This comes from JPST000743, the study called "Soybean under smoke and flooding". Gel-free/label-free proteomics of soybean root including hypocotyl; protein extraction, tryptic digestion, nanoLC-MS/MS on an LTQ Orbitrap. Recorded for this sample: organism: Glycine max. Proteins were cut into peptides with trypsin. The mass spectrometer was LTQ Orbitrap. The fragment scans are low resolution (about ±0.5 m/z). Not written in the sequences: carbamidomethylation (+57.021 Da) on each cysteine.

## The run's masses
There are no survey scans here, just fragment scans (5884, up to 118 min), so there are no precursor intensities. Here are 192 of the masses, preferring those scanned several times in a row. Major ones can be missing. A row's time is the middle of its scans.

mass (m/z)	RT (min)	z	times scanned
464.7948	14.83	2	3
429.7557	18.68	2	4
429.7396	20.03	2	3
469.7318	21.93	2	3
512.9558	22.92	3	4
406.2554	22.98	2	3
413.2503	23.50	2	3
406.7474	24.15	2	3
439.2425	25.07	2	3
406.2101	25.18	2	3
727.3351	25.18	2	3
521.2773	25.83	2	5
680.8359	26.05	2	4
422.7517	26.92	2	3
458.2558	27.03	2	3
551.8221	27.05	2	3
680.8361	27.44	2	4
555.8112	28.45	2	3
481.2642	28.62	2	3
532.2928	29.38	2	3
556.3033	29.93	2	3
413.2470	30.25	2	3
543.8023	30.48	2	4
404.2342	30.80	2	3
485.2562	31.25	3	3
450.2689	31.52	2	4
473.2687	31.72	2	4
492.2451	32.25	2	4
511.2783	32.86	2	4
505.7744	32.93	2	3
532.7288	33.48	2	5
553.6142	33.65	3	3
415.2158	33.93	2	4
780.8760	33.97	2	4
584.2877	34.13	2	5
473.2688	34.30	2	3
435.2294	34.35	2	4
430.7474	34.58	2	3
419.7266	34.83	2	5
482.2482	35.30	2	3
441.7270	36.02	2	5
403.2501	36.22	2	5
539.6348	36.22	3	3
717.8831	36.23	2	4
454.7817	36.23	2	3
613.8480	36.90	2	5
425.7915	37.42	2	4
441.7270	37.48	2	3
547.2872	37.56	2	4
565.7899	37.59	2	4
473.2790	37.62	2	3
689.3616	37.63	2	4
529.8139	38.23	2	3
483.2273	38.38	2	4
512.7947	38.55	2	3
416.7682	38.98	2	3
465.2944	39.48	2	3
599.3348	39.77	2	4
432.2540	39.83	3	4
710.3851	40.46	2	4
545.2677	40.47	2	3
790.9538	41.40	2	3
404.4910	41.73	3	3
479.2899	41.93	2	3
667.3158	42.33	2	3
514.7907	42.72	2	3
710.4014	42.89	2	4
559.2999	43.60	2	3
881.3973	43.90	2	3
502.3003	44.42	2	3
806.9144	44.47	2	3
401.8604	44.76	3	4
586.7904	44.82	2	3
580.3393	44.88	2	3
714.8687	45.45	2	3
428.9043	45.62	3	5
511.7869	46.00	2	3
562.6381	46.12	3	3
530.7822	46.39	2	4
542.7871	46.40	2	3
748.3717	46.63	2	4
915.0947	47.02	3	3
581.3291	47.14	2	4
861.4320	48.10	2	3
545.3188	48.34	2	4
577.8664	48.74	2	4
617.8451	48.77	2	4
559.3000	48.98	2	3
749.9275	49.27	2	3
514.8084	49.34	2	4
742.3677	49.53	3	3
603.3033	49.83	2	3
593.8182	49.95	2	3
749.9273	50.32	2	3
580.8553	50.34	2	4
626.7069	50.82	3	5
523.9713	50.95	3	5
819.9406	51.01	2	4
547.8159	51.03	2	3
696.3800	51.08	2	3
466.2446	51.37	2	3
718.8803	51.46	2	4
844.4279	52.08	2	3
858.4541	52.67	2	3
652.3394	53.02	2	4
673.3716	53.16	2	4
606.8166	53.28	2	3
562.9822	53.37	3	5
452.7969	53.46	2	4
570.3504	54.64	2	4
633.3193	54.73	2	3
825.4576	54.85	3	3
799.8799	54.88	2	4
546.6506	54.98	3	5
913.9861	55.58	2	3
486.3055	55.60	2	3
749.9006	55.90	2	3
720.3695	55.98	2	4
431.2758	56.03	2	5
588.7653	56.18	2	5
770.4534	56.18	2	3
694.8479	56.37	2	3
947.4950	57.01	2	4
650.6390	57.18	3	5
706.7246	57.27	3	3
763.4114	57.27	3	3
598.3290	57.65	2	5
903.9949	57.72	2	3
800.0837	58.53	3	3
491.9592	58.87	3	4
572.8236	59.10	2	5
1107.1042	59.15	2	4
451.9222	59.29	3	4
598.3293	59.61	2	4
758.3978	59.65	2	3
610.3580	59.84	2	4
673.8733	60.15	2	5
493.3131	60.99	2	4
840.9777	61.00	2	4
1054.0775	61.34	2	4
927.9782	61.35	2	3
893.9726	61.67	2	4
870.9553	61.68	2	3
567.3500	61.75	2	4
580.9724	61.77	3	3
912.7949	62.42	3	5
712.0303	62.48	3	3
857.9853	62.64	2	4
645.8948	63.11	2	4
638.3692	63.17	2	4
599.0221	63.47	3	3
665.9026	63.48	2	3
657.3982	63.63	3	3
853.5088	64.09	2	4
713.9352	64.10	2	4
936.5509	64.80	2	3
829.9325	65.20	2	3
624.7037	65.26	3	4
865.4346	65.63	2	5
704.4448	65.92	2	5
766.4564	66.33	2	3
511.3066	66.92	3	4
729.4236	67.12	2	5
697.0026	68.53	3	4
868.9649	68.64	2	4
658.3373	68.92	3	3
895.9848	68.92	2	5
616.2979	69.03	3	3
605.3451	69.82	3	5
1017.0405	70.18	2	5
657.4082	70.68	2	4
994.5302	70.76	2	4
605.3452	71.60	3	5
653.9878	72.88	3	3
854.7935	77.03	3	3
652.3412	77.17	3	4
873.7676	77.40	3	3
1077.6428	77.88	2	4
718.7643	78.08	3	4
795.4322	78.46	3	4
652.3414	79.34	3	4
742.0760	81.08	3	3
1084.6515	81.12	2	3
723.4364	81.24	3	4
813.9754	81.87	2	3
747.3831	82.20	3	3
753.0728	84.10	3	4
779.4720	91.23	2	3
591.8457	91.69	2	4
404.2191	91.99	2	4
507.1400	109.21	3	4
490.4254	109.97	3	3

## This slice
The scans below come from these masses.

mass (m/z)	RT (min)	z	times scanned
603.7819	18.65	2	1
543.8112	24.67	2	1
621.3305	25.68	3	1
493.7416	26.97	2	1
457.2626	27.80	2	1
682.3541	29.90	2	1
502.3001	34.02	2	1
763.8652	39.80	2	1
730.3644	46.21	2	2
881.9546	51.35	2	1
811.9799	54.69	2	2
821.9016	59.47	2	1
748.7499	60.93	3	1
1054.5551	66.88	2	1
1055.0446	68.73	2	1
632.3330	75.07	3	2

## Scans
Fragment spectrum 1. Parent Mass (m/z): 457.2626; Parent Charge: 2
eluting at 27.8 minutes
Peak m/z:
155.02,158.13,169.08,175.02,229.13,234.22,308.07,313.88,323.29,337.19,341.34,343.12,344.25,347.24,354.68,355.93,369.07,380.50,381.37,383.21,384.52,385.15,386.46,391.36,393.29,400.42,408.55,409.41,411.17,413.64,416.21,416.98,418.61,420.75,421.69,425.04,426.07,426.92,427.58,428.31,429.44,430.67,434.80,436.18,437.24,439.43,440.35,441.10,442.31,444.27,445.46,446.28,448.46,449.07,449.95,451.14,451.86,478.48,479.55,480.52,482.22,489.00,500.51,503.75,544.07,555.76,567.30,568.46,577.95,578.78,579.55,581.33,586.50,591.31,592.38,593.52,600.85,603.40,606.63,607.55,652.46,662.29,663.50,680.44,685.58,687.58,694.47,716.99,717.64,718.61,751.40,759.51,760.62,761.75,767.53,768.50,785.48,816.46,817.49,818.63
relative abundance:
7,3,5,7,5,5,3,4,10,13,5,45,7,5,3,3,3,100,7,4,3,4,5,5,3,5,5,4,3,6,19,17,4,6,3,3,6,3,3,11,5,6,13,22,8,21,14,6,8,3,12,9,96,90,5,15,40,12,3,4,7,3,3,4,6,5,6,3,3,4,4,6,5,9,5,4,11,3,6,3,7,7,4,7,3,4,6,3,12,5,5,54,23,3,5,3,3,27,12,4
Proposed peptide: PGPAIMLSK [0.99]
Fragment ions: {"155.02": "b2", "323.29": "b4", "347.24": "y3", "380.50": "y7 2+", "436.18": "b5", "437.24": "b5 13C", "448.46": "precursor-H2O 2+", "478.48": "y4", "479.55": "y4 13C", "567.30": "b6", "568.46": "b6 13C", "591.31": "y5", "592.38": "y5 13C", "680.44": "b7", "759.51": "y7", "760.62": "y7 13C", "767.53": "b8", "768.50": "b8 13C", "816.46": "y8", "817.49": "y8 13C"}

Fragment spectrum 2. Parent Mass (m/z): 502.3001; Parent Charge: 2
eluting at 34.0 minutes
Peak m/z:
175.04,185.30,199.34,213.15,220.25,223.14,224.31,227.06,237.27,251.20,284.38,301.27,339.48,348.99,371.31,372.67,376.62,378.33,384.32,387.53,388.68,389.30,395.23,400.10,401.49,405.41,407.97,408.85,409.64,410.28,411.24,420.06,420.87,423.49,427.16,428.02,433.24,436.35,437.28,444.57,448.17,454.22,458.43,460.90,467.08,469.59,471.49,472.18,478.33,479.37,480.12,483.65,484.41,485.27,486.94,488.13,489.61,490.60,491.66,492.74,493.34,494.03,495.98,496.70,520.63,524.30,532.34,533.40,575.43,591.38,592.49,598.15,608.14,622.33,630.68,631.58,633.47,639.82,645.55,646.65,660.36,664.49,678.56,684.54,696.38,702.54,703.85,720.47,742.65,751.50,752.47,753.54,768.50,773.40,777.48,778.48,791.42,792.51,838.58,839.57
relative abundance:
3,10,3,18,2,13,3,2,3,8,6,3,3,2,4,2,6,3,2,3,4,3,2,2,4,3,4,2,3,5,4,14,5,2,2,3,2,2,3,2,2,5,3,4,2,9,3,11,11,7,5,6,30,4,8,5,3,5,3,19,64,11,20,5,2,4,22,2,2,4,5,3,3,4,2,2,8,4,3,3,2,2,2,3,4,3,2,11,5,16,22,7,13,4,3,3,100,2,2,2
Proposed peptide: LVASTPFIR [0.98]
Fragment ions: {"175.04": "y1", "185.30": "a2", "213.15": "b2", "371.31": "b4", "472.18": "b5", "493.34": "precursor-H2O 2+", "532.34": "y4", "533.40": "y4 13C", "633.47": "y5", "720.47": "y6", "773.40": "y7-H2O", "791.42": "y7", "792.51": "y7 13C"}

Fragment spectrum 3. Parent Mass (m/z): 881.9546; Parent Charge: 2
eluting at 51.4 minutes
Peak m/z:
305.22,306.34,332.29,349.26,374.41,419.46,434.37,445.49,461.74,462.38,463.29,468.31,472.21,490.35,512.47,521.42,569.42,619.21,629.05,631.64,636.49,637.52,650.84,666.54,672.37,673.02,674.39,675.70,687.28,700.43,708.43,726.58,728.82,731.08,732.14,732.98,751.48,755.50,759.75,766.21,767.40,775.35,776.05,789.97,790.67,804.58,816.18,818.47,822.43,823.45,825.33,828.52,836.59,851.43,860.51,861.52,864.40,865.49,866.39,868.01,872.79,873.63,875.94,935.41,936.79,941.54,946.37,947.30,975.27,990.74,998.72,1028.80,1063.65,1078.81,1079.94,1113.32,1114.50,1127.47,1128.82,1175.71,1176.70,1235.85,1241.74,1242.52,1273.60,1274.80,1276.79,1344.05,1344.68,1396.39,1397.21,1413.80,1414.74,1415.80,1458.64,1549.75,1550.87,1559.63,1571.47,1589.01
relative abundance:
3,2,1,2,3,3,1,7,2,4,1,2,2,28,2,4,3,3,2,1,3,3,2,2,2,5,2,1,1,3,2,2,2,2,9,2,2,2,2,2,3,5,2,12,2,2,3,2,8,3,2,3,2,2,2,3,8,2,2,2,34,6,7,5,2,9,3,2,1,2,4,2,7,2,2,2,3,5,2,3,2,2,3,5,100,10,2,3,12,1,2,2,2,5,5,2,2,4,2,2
Proposed peptide: ALYAAPIQIWDSETGK [0.99]
Fragment ions: {"305.22": "y3", "462.38": "a5", "490.35": "b5", "521.42": "y5", "569.42": "b6-H2O", "619.21": "y6-NH3", "637.52": "y11 2+", "673.02": "y12 2+", "700.43": "b7", "708.43": "y13 2+", "789.97": "y14 2+", "822.43": "y7", "823.45": "y7 13C", "828.52": "b8", "872.79": "precursor-H2O 2+", "935.41": "y8", "941.54": "b9", "1063.65": "y9", "1127.47": "b10", "1242.52": "b11", "1273.60": "y11", "1274.80": "y11 13C", "1344.68": "y12", "1415.80": "y13", "1458.64": "b13", "1559.63": "b14"}

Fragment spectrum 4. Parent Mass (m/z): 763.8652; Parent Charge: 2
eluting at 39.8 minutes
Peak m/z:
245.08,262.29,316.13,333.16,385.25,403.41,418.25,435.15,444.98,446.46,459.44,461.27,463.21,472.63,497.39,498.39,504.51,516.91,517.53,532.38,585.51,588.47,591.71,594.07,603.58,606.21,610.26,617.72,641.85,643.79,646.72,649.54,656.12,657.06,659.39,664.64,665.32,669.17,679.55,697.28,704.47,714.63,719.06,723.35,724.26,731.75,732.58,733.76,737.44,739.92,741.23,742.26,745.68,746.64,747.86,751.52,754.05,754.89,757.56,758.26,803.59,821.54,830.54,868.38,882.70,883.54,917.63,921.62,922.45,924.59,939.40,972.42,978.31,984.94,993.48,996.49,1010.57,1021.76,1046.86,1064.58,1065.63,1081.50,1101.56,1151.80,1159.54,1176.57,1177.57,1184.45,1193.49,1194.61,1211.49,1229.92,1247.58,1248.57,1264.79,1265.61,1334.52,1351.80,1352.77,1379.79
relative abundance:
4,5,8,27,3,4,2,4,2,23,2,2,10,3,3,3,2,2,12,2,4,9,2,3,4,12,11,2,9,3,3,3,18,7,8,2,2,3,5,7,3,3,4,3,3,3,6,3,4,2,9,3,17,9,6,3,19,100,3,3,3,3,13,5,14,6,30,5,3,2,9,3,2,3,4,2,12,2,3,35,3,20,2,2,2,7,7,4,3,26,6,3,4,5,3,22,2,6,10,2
Proposed peptide: DEAFFSGNAAALASR [0.99]
Fragment ions: {"262.29": "y2", "333.16": "y3", "435.15": "a4", "446.46": "y4", "463.21": "b4", "517.53": "y5", "588.47": "y6", "606.21": "y12 2+", "610.26": "b5", "641.85": "y13 2+", "659.39": "y7", "697.28": "b6", "754.89": "precursor-H2O 2+", "830.54": "y9", "868.38": "b8", "917.63": "y10", "939.40": "b9", "993.48": "b10-NH3", "1010.57": "b10", "1064.58": "y11", "1065.63": "y11 13C", "1081.50": "b11", "1176.57": "b12-H2O", "1194.61": "b12", "1247.58": "b13-H2O", "1248.57": "b13-NH3", "1265.61": "b13", "1334.52": "b14-H2O", "1352.77": "b14"}

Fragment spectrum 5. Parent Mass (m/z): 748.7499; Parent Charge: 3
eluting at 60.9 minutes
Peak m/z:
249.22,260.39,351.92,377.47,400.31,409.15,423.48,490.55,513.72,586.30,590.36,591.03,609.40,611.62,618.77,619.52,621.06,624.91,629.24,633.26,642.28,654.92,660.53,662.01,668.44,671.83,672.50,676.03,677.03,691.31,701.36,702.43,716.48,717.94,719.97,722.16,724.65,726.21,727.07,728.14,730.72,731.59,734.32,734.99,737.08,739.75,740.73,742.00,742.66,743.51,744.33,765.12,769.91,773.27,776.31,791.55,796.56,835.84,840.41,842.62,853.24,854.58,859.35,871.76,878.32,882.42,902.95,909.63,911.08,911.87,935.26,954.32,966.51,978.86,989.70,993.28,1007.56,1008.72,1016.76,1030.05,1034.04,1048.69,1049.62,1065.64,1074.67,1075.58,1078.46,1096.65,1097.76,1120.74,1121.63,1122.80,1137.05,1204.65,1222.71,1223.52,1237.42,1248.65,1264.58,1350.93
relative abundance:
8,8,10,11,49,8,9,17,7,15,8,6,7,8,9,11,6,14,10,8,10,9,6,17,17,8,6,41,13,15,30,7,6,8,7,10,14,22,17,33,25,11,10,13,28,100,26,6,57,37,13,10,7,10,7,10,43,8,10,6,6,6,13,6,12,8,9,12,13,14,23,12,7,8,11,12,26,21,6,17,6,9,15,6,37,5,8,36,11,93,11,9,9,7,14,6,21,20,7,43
Proposed peptide: IVNIASVVGLVGNVGQANYSAAK [0.90]
Fragment ions: {"590.36": "y12 2+", "618.77": "b13 2+", "668.44": "b14 2+", "742.66": "precursor-H2O 3+", "796.56": "b8 or b17 2+", "902.95": "y19 2+", "909.63": "y9", "935.26": "b19 2+", "966.51": "b10", "978.86": "b20 2+", "1016.76": "y21 2+", "1049.62": "b22 2+", "1065.64": "b11"}

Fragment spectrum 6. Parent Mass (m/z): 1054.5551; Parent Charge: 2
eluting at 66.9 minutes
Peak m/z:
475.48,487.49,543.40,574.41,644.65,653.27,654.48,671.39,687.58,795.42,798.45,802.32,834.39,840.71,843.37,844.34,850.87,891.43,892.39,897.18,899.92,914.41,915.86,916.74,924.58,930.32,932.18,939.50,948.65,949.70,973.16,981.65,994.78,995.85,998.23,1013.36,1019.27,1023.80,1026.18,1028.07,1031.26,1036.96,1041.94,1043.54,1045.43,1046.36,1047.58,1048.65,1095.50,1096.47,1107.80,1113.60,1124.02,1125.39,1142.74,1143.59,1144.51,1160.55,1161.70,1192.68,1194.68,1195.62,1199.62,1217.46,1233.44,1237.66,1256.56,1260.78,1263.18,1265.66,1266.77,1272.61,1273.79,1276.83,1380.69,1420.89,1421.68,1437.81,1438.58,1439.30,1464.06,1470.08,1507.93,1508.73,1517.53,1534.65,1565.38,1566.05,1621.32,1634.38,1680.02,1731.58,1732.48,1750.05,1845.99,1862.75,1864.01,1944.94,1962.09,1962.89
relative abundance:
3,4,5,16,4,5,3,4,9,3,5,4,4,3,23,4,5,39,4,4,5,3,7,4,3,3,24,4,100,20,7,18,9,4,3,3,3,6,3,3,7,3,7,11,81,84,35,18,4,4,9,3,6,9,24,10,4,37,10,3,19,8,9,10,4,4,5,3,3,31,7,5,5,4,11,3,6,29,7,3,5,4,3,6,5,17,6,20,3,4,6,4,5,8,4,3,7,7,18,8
Proposed peptide: LVDTNGAGDAFVGGFLSQLVK [0.99]
Fragment ions: {"487.49": "y4", "543.40": "b5", "574.41": "y5", "653.27": "b7-H2O", "671.39": "b7", "687.58": "y6", "834.39": "y7", "843.37": "b9", "844.34": "b9 13C", "891.43": "y8", "892.39": "y8 13C", "914.41": "b10", "948.65": "y9 or y19 2+", "1043.54": "b11-H2O", "1045.43": "precursor-H2O 2+", "1046.36": "precursor-NH3 2+", "1047.58": "y10", "1048.65": "y10 13C", "1142.74": "b12-H2O", "1160.55": "b12", "1161.70": "b12 13C", "1194.68": "y11", "1195.62": "y11 13C", "1199.62": "b13-H2O", "1217.46": "b13", "1256.56": "b14-H2O", "1265.66": "y12", "1266.77": "y12 13C", "1380.69": "y13", "1421.68": "b15", "1437.81": "y14", "1508.73": "y15", "1534.65": "b16", "1566.05": "y16", "1845.99": "b19-NH3", "1944.94": "b20-NH3", "1962.09": "b20"}

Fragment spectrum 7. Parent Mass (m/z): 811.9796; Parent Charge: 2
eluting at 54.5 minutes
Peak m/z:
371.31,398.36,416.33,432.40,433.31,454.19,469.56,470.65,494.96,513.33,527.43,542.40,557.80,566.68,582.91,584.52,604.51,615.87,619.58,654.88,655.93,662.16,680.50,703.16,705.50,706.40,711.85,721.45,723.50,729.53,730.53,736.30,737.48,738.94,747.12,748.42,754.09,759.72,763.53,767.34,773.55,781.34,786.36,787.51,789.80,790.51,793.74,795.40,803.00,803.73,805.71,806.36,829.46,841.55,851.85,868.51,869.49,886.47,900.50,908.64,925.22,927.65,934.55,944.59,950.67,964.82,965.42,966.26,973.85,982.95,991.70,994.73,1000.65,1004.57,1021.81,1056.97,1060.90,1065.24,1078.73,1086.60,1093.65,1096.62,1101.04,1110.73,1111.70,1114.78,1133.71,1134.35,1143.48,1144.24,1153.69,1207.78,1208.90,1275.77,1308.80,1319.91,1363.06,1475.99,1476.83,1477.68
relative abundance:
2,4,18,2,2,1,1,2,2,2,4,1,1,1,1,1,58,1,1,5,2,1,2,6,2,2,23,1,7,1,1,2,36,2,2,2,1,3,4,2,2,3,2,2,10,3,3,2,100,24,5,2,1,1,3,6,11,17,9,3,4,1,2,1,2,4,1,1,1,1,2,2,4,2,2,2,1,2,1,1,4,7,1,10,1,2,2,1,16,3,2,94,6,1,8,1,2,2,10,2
Proposed peptide: SINTPPLYPIGPLIK [0.99]
Fragment ions: {"398.36": "b4-H2O", "416.33": "b4", "527.43": "y5", "604.51": "y11 2+", "654.88": "y12 2+", "705.50": "b7-H2O", "711.85": "y13 2+", "723.50": "b7", "737.48": "y7", "803.00": "precursor-H2O 2+", "868.51": "b8-H2O", "869.49": "b8-NH3", "886.47": "b8", "900.50": "y8", "1093.65": "y10-NH3", "1096.62": "b10", "1110.73": "y10", "1111.70": "y10 13C", "1153.69": "b11", "1207.78": "y11", "1208.90": "y11 13C", "1308.80": "y12", "1476.83": "b14", "1477.68": "b14 13C"}

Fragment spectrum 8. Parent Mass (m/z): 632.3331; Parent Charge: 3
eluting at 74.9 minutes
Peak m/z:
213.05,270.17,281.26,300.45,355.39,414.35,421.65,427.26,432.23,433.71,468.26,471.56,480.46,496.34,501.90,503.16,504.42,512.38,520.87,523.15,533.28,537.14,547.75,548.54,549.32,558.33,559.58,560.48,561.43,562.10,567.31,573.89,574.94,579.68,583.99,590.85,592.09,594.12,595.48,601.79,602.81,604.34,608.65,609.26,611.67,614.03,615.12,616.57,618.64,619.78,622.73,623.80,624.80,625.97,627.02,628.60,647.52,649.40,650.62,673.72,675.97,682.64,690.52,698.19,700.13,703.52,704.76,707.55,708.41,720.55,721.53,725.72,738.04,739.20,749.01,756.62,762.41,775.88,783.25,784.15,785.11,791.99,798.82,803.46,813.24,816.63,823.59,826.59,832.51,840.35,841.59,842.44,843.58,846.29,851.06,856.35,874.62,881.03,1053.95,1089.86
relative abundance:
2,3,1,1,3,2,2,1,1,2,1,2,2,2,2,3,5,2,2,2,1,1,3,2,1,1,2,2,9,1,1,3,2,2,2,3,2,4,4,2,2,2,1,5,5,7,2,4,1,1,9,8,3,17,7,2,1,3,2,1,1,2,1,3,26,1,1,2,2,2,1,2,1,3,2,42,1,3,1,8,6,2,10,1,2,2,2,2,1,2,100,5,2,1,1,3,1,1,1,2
Proposed peptide: no peptide assigned

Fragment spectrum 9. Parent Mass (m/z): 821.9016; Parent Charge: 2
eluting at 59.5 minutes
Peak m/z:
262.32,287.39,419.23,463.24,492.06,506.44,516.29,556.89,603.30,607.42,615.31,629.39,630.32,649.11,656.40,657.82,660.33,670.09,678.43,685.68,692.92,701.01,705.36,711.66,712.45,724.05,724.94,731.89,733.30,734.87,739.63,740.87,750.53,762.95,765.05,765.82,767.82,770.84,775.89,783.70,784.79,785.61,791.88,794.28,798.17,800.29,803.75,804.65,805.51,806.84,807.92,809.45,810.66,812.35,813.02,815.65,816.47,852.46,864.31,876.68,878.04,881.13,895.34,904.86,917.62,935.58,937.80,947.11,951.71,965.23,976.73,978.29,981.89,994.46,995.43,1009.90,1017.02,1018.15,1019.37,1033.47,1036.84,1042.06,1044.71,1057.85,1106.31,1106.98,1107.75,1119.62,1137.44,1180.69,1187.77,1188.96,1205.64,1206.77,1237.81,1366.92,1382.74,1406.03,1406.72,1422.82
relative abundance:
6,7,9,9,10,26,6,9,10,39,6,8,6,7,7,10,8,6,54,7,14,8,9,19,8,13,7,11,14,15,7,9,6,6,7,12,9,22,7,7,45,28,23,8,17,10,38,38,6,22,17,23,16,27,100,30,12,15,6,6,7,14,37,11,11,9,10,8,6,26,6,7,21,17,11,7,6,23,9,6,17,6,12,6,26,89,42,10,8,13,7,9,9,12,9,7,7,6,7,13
Proposed peptide: LSDFFEILATSEDR [0.99]
Fragment ions: {"419.23": "y3", "463.24": "b4", "506.44": "y4", "607.42": "y5", "660.33": "y6-H2O", "678.43": "y6", "739.63": "b6", "765.82": "y13 2+", "813.02": "precursor-H2O 2+", "852.46": "b7", "1036.84": "b9", "1119.62": "b10-H2O", "1180.69": "y10", "1206.77": "b11-H2O"}

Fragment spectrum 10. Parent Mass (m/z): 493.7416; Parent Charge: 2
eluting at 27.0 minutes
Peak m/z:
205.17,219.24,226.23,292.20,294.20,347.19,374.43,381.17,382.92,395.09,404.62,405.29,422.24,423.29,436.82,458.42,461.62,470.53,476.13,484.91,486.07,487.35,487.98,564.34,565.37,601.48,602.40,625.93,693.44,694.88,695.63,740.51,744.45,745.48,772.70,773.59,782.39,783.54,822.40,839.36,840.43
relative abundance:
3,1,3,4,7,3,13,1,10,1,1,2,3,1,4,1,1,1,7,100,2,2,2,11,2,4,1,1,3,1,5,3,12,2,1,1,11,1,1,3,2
Proposed peptide: FGSMAAQFK [0.99]
Fragment ions: {"205.17": "b2", "292.20": "b3", "294.20": "y2", "382.92": "y7-H2O 2+", "422.24": "y3", "484.91": "precursor-H2O 2+", "564.34": "y5", "693.44": "b7", "782.39": "y7", "783.54": "y7 13C", "839.36": "y8", "840.43": "b8"}

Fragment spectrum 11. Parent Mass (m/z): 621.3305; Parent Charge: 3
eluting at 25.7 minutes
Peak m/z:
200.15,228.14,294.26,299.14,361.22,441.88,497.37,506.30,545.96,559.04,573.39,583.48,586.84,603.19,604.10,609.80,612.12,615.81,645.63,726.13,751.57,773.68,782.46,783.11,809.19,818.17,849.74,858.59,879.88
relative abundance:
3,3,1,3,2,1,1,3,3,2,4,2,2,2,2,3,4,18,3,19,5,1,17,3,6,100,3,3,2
Proposed peptide: NIAIGRPEEATHPDTLK [0.99]
Fragment ions: {"200.15": "a2", "228.14": "b2", "299.14": "b3", "361.22": "y3", "506.30": "y9 2+", "545.96": "y15 3+", "573.39": "y5", "583.48": "y16 3+", "645.63": "b12 2+", "726.13": "y13 2+", "751.57": "b14 2+", "782.46": "y14 2+", "818.17": "y15 2+", "858.59": "b16 2+"}

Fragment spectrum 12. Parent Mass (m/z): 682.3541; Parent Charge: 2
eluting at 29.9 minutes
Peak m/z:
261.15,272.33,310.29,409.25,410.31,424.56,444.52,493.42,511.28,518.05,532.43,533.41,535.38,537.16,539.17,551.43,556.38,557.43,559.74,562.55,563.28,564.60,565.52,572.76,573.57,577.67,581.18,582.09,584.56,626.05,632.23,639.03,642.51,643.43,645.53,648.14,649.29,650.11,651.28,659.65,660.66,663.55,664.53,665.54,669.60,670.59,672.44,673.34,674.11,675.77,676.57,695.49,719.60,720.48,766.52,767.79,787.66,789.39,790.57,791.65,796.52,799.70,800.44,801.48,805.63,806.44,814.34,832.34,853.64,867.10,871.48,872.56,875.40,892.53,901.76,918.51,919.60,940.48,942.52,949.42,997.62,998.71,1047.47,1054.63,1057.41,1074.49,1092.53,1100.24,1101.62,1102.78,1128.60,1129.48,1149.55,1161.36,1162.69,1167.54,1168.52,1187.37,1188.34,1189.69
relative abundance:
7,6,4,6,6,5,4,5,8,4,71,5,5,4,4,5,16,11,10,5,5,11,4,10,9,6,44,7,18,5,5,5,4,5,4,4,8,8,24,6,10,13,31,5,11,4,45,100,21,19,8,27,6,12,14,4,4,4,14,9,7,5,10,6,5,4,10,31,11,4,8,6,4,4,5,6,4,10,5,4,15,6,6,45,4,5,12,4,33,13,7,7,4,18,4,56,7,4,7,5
Proposed peptide: PVLGGSSAYPYPR [0.99]
Fragment ions: {"272.33": "y2", "310.29": "b3", "493.42": "b6-H2O", "511.28": "b6", "532.43": "y4", "533.41": "y4 13C", "584.56": "y11 2+", "669.60": "b8", "670.59": "b8 13C", "673.34": "precursor-H2O 2+", "695.49": "y5", "766.52": "y6", "853.64": "y7", "940.48": "y8", "997.62": "y9", "998.71": "y9 13C", "1054.63": "y10", "1092.53": "b11", "1167.54": "y11", "1168.52": "y11 13C", "1189.69": "b12"}

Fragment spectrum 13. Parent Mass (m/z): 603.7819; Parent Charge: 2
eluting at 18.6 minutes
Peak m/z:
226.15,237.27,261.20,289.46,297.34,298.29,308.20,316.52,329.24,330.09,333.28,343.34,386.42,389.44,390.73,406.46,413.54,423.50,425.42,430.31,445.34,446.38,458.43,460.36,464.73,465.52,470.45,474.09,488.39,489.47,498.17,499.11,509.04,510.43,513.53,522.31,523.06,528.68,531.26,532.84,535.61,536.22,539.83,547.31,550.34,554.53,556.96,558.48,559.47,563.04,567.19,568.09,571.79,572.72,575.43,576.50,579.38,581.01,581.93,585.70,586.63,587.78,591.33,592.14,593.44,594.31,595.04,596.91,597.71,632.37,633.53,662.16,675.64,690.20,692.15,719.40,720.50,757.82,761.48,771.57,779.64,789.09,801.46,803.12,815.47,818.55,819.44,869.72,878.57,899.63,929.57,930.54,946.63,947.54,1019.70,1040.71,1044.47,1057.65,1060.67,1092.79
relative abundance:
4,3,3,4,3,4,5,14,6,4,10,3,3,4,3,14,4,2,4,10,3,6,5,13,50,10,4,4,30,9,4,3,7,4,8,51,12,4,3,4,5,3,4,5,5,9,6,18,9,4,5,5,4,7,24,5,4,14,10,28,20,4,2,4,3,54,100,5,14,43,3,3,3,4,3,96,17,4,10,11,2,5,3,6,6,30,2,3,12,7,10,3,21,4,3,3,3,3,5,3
Proposed peptide: YPQVSPECAR [0.99]
Fragment ions: {"261.20": "b2", "406.46": "y3", "460.36": "a4", "470.45": "b4-H2O", "488.39": "b4", "489.47": "b4 13C", "522.31": "y9 2+", "558.48": "b5-NH3", "559.47": "b5-NH3 13C", "575.43": "b5", "576.50": "b5 13C", "595.04": "precursor-H2O 2+", "632.37": "y5", "633.53": "y5 13C", "719.40": "y6", "720.50": "y6 13C", "818.55": "y7", "819.44": "y7 13C", "929.57": "y8-NH3", "930.54": "y8-NH3 13C", "946.63": "y8", "947.54": "y8 13C"}

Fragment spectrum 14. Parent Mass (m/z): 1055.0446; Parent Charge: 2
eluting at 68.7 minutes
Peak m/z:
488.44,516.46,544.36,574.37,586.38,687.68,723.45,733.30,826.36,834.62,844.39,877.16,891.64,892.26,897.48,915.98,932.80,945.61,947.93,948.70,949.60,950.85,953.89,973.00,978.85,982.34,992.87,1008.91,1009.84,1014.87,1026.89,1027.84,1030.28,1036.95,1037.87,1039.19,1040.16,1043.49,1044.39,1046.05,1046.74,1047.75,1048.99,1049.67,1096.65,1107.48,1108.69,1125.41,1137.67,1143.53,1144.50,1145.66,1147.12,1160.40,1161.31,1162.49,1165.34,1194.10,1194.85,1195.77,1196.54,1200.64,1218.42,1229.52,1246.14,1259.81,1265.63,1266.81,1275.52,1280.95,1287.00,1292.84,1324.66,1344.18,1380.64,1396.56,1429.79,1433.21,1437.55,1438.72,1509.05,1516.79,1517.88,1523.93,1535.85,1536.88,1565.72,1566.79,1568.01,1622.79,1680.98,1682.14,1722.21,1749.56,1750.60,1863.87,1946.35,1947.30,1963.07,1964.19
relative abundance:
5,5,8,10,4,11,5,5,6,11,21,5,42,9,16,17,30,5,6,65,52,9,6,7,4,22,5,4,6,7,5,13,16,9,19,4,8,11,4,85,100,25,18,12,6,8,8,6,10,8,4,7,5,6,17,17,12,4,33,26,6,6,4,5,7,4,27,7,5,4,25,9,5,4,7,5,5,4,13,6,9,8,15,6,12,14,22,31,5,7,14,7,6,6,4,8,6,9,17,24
Compared with scan 6, this peptide measures about 0.98 Da heavier. Shared peaks include scan 6's y5, y6, y7, y8, y11, y12, y15 and y16.
Proposed peptide: LVDTN(deam)GAGDAFVGGFLSQLVK [0.95]
Fragment ions: {"516.46": "a5", "544.36": "b5", "574.37": "y5", "687.68": "y6", "826.36": "b9-H2O", "834.62": "y7", "844.39": "b9", "891.64": "y8", "897.48": "b10-H2O", "948.70": "y9", "1046.05": "precursor-H2O 2+", "1143.53": "b12-H2O", "1194.85": "y11", "1195.77": "y11 13C", "1200.64": "b13-H2O", "1265.63": "y12", "1266.81": "y12 13C", "1275.52": "b14", "1509.05": "y15", "1517.88": "b16-H2O", "1535.85": "b16", "1536.88": "b16 13C", "1565.72": "y16", "1622.79": "b17", "1680.98": "y17", "1682.14": "y17 13C", "1863.87": "b19", "1963.07": "b20", "1964.19": "b20 13C"}

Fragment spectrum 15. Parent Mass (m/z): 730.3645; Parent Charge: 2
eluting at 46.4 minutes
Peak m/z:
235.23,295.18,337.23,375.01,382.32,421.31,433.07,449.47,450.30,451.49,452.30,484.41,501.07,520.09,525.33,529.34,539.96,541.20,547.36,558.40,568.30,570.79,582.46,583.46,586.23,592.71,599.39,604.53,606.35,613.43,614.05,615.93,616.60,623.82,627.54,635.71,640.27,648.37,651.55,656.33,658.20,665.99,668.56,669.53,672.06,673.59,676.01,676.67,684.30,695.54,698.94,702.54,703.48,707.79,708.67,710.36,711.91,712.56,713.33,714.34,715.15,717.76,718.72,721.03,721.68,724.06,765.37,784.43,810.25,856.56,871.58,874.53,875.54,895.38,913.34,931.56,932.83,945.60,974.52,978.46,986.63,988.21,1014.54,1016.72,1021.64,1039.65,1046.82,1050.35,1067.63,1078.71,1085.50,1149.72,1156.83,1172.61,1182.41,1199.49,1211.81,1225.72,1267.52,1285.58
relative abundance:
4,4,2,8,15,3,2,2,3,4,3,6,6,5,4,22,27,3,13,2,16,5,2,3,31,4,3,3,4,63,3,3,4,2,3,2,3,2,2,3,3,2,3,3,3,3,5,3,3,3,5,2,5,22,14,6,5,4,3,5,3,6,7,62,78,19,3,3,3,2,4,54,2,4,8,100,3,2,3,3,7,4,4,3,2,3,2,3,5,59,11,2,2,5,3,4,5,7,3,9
Proposed peptide: SFFFGPTETASIR [0.99]
Fragment ions: {"235.23": "b2", "382.32": "b3", "529.34": "b4", "539.96": "y10 2+", "547.36": "y5", "558.40": "a5", "568.30": "b5-H2O", "586.23": "b5", "613.43": "y11 2+", "721.68": "precursor-H2O 2+", "784.43": "b7", "856.56": "y8-H2O", "874.53": "y8", "875.54": "y8 13C", "895.38": "b8-H2O", "913.34": "b8", "931.56": "y9", "1014.54": "b9", "1067.63": "b10-H2O", "1078.71": "y10", "1085.50": "b10", "1172.61": "b11", "1225.72": "y11", "1285.58": "b12"}

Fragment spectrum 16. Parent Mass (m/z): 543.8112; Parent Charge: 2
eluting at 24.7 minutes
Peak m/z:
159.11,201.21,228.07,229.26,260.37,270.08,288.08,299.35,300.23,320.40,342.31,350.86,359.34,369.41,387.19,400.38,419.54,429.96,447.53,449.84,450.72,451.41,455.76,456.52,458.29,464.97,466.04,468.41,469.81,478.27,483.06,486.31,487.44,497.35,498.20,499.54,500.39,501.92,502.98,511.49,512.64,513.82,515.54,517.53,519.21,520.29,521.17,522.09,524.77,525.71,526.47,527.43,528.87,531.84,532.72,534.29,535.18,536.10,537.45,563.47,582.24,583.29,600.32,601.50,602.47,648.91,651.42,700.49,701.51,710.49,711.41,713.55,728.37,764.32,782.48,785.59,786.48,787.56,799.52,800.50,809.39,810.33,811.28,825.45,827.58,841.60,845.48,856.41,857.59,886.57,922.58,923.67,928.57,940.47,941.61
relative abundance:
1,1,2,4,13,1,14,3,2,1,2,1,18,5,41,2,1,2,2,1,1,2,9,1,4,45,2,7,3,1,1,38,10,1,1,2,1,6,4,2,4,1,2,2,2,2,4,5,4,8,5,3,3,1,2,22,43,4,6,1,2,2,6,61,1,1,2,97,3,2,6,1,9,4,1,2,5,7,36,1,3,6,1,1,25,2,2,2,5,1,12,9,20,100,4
Proposed peptide: SAEVVNQVIK [0.99]
Fragment ions: {"260.37": "y2", "288.08": "b3", "359.34": "y3", "387.19": "b4", "455.76": "y8-H2O 2+", "458.29": "a5", "464.97": "y8 2+", "486.31": "b5", "535.18": "precursor-H2O 2+", "582.24": "b6-H2O", "600.32": "b6", "601.50": "y5", "602.47": "y5 13C", "700.49": "y6", "701.51": "y6 13C", "711.41": "b7-NH3", "728.37": "b7", "799.52": "y7", "800.50": "y7 13C", "809.39": "b8-H2O", "827.58": "b8", "922.58": "b9-H2O", "923.67": "b9-H2O 13C", "928.57": "y8", "940.47": "b9", "941.61": "b9 13C"}

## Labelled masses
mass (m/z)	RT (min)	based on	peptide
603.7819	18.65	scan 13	YPQVSPECAR
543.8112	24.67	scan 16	SAEVVNQVIK
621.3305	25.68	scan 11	NIAIGRPEEATHPDTLK
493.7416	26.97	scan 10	FGSMAAQFK
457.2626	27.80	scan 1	PGPAIMLSK
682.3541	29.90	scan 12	PVLGGSSAYPYPR
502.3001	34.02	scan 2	LVASTPFIR
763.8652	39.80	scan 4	DEAFFSGNAAALASR
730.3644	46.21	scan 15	SFFFGPTETASIR
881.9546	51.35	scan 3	ALYAAPIQIWDSETGK
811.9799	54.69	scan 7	SINTPPLYPIGPLIK
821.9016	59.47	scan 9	LSDFFEILATSEDR
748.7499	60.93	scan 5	IVNIASVVGLVGNVGQANYSAAK
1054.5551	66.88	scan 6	LVDTNGAGDAFVGGFLSQLVK
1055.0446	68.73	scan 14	LVDTN(deam)GAGDAFVGGFLSQLVK
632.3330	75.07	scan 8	unknown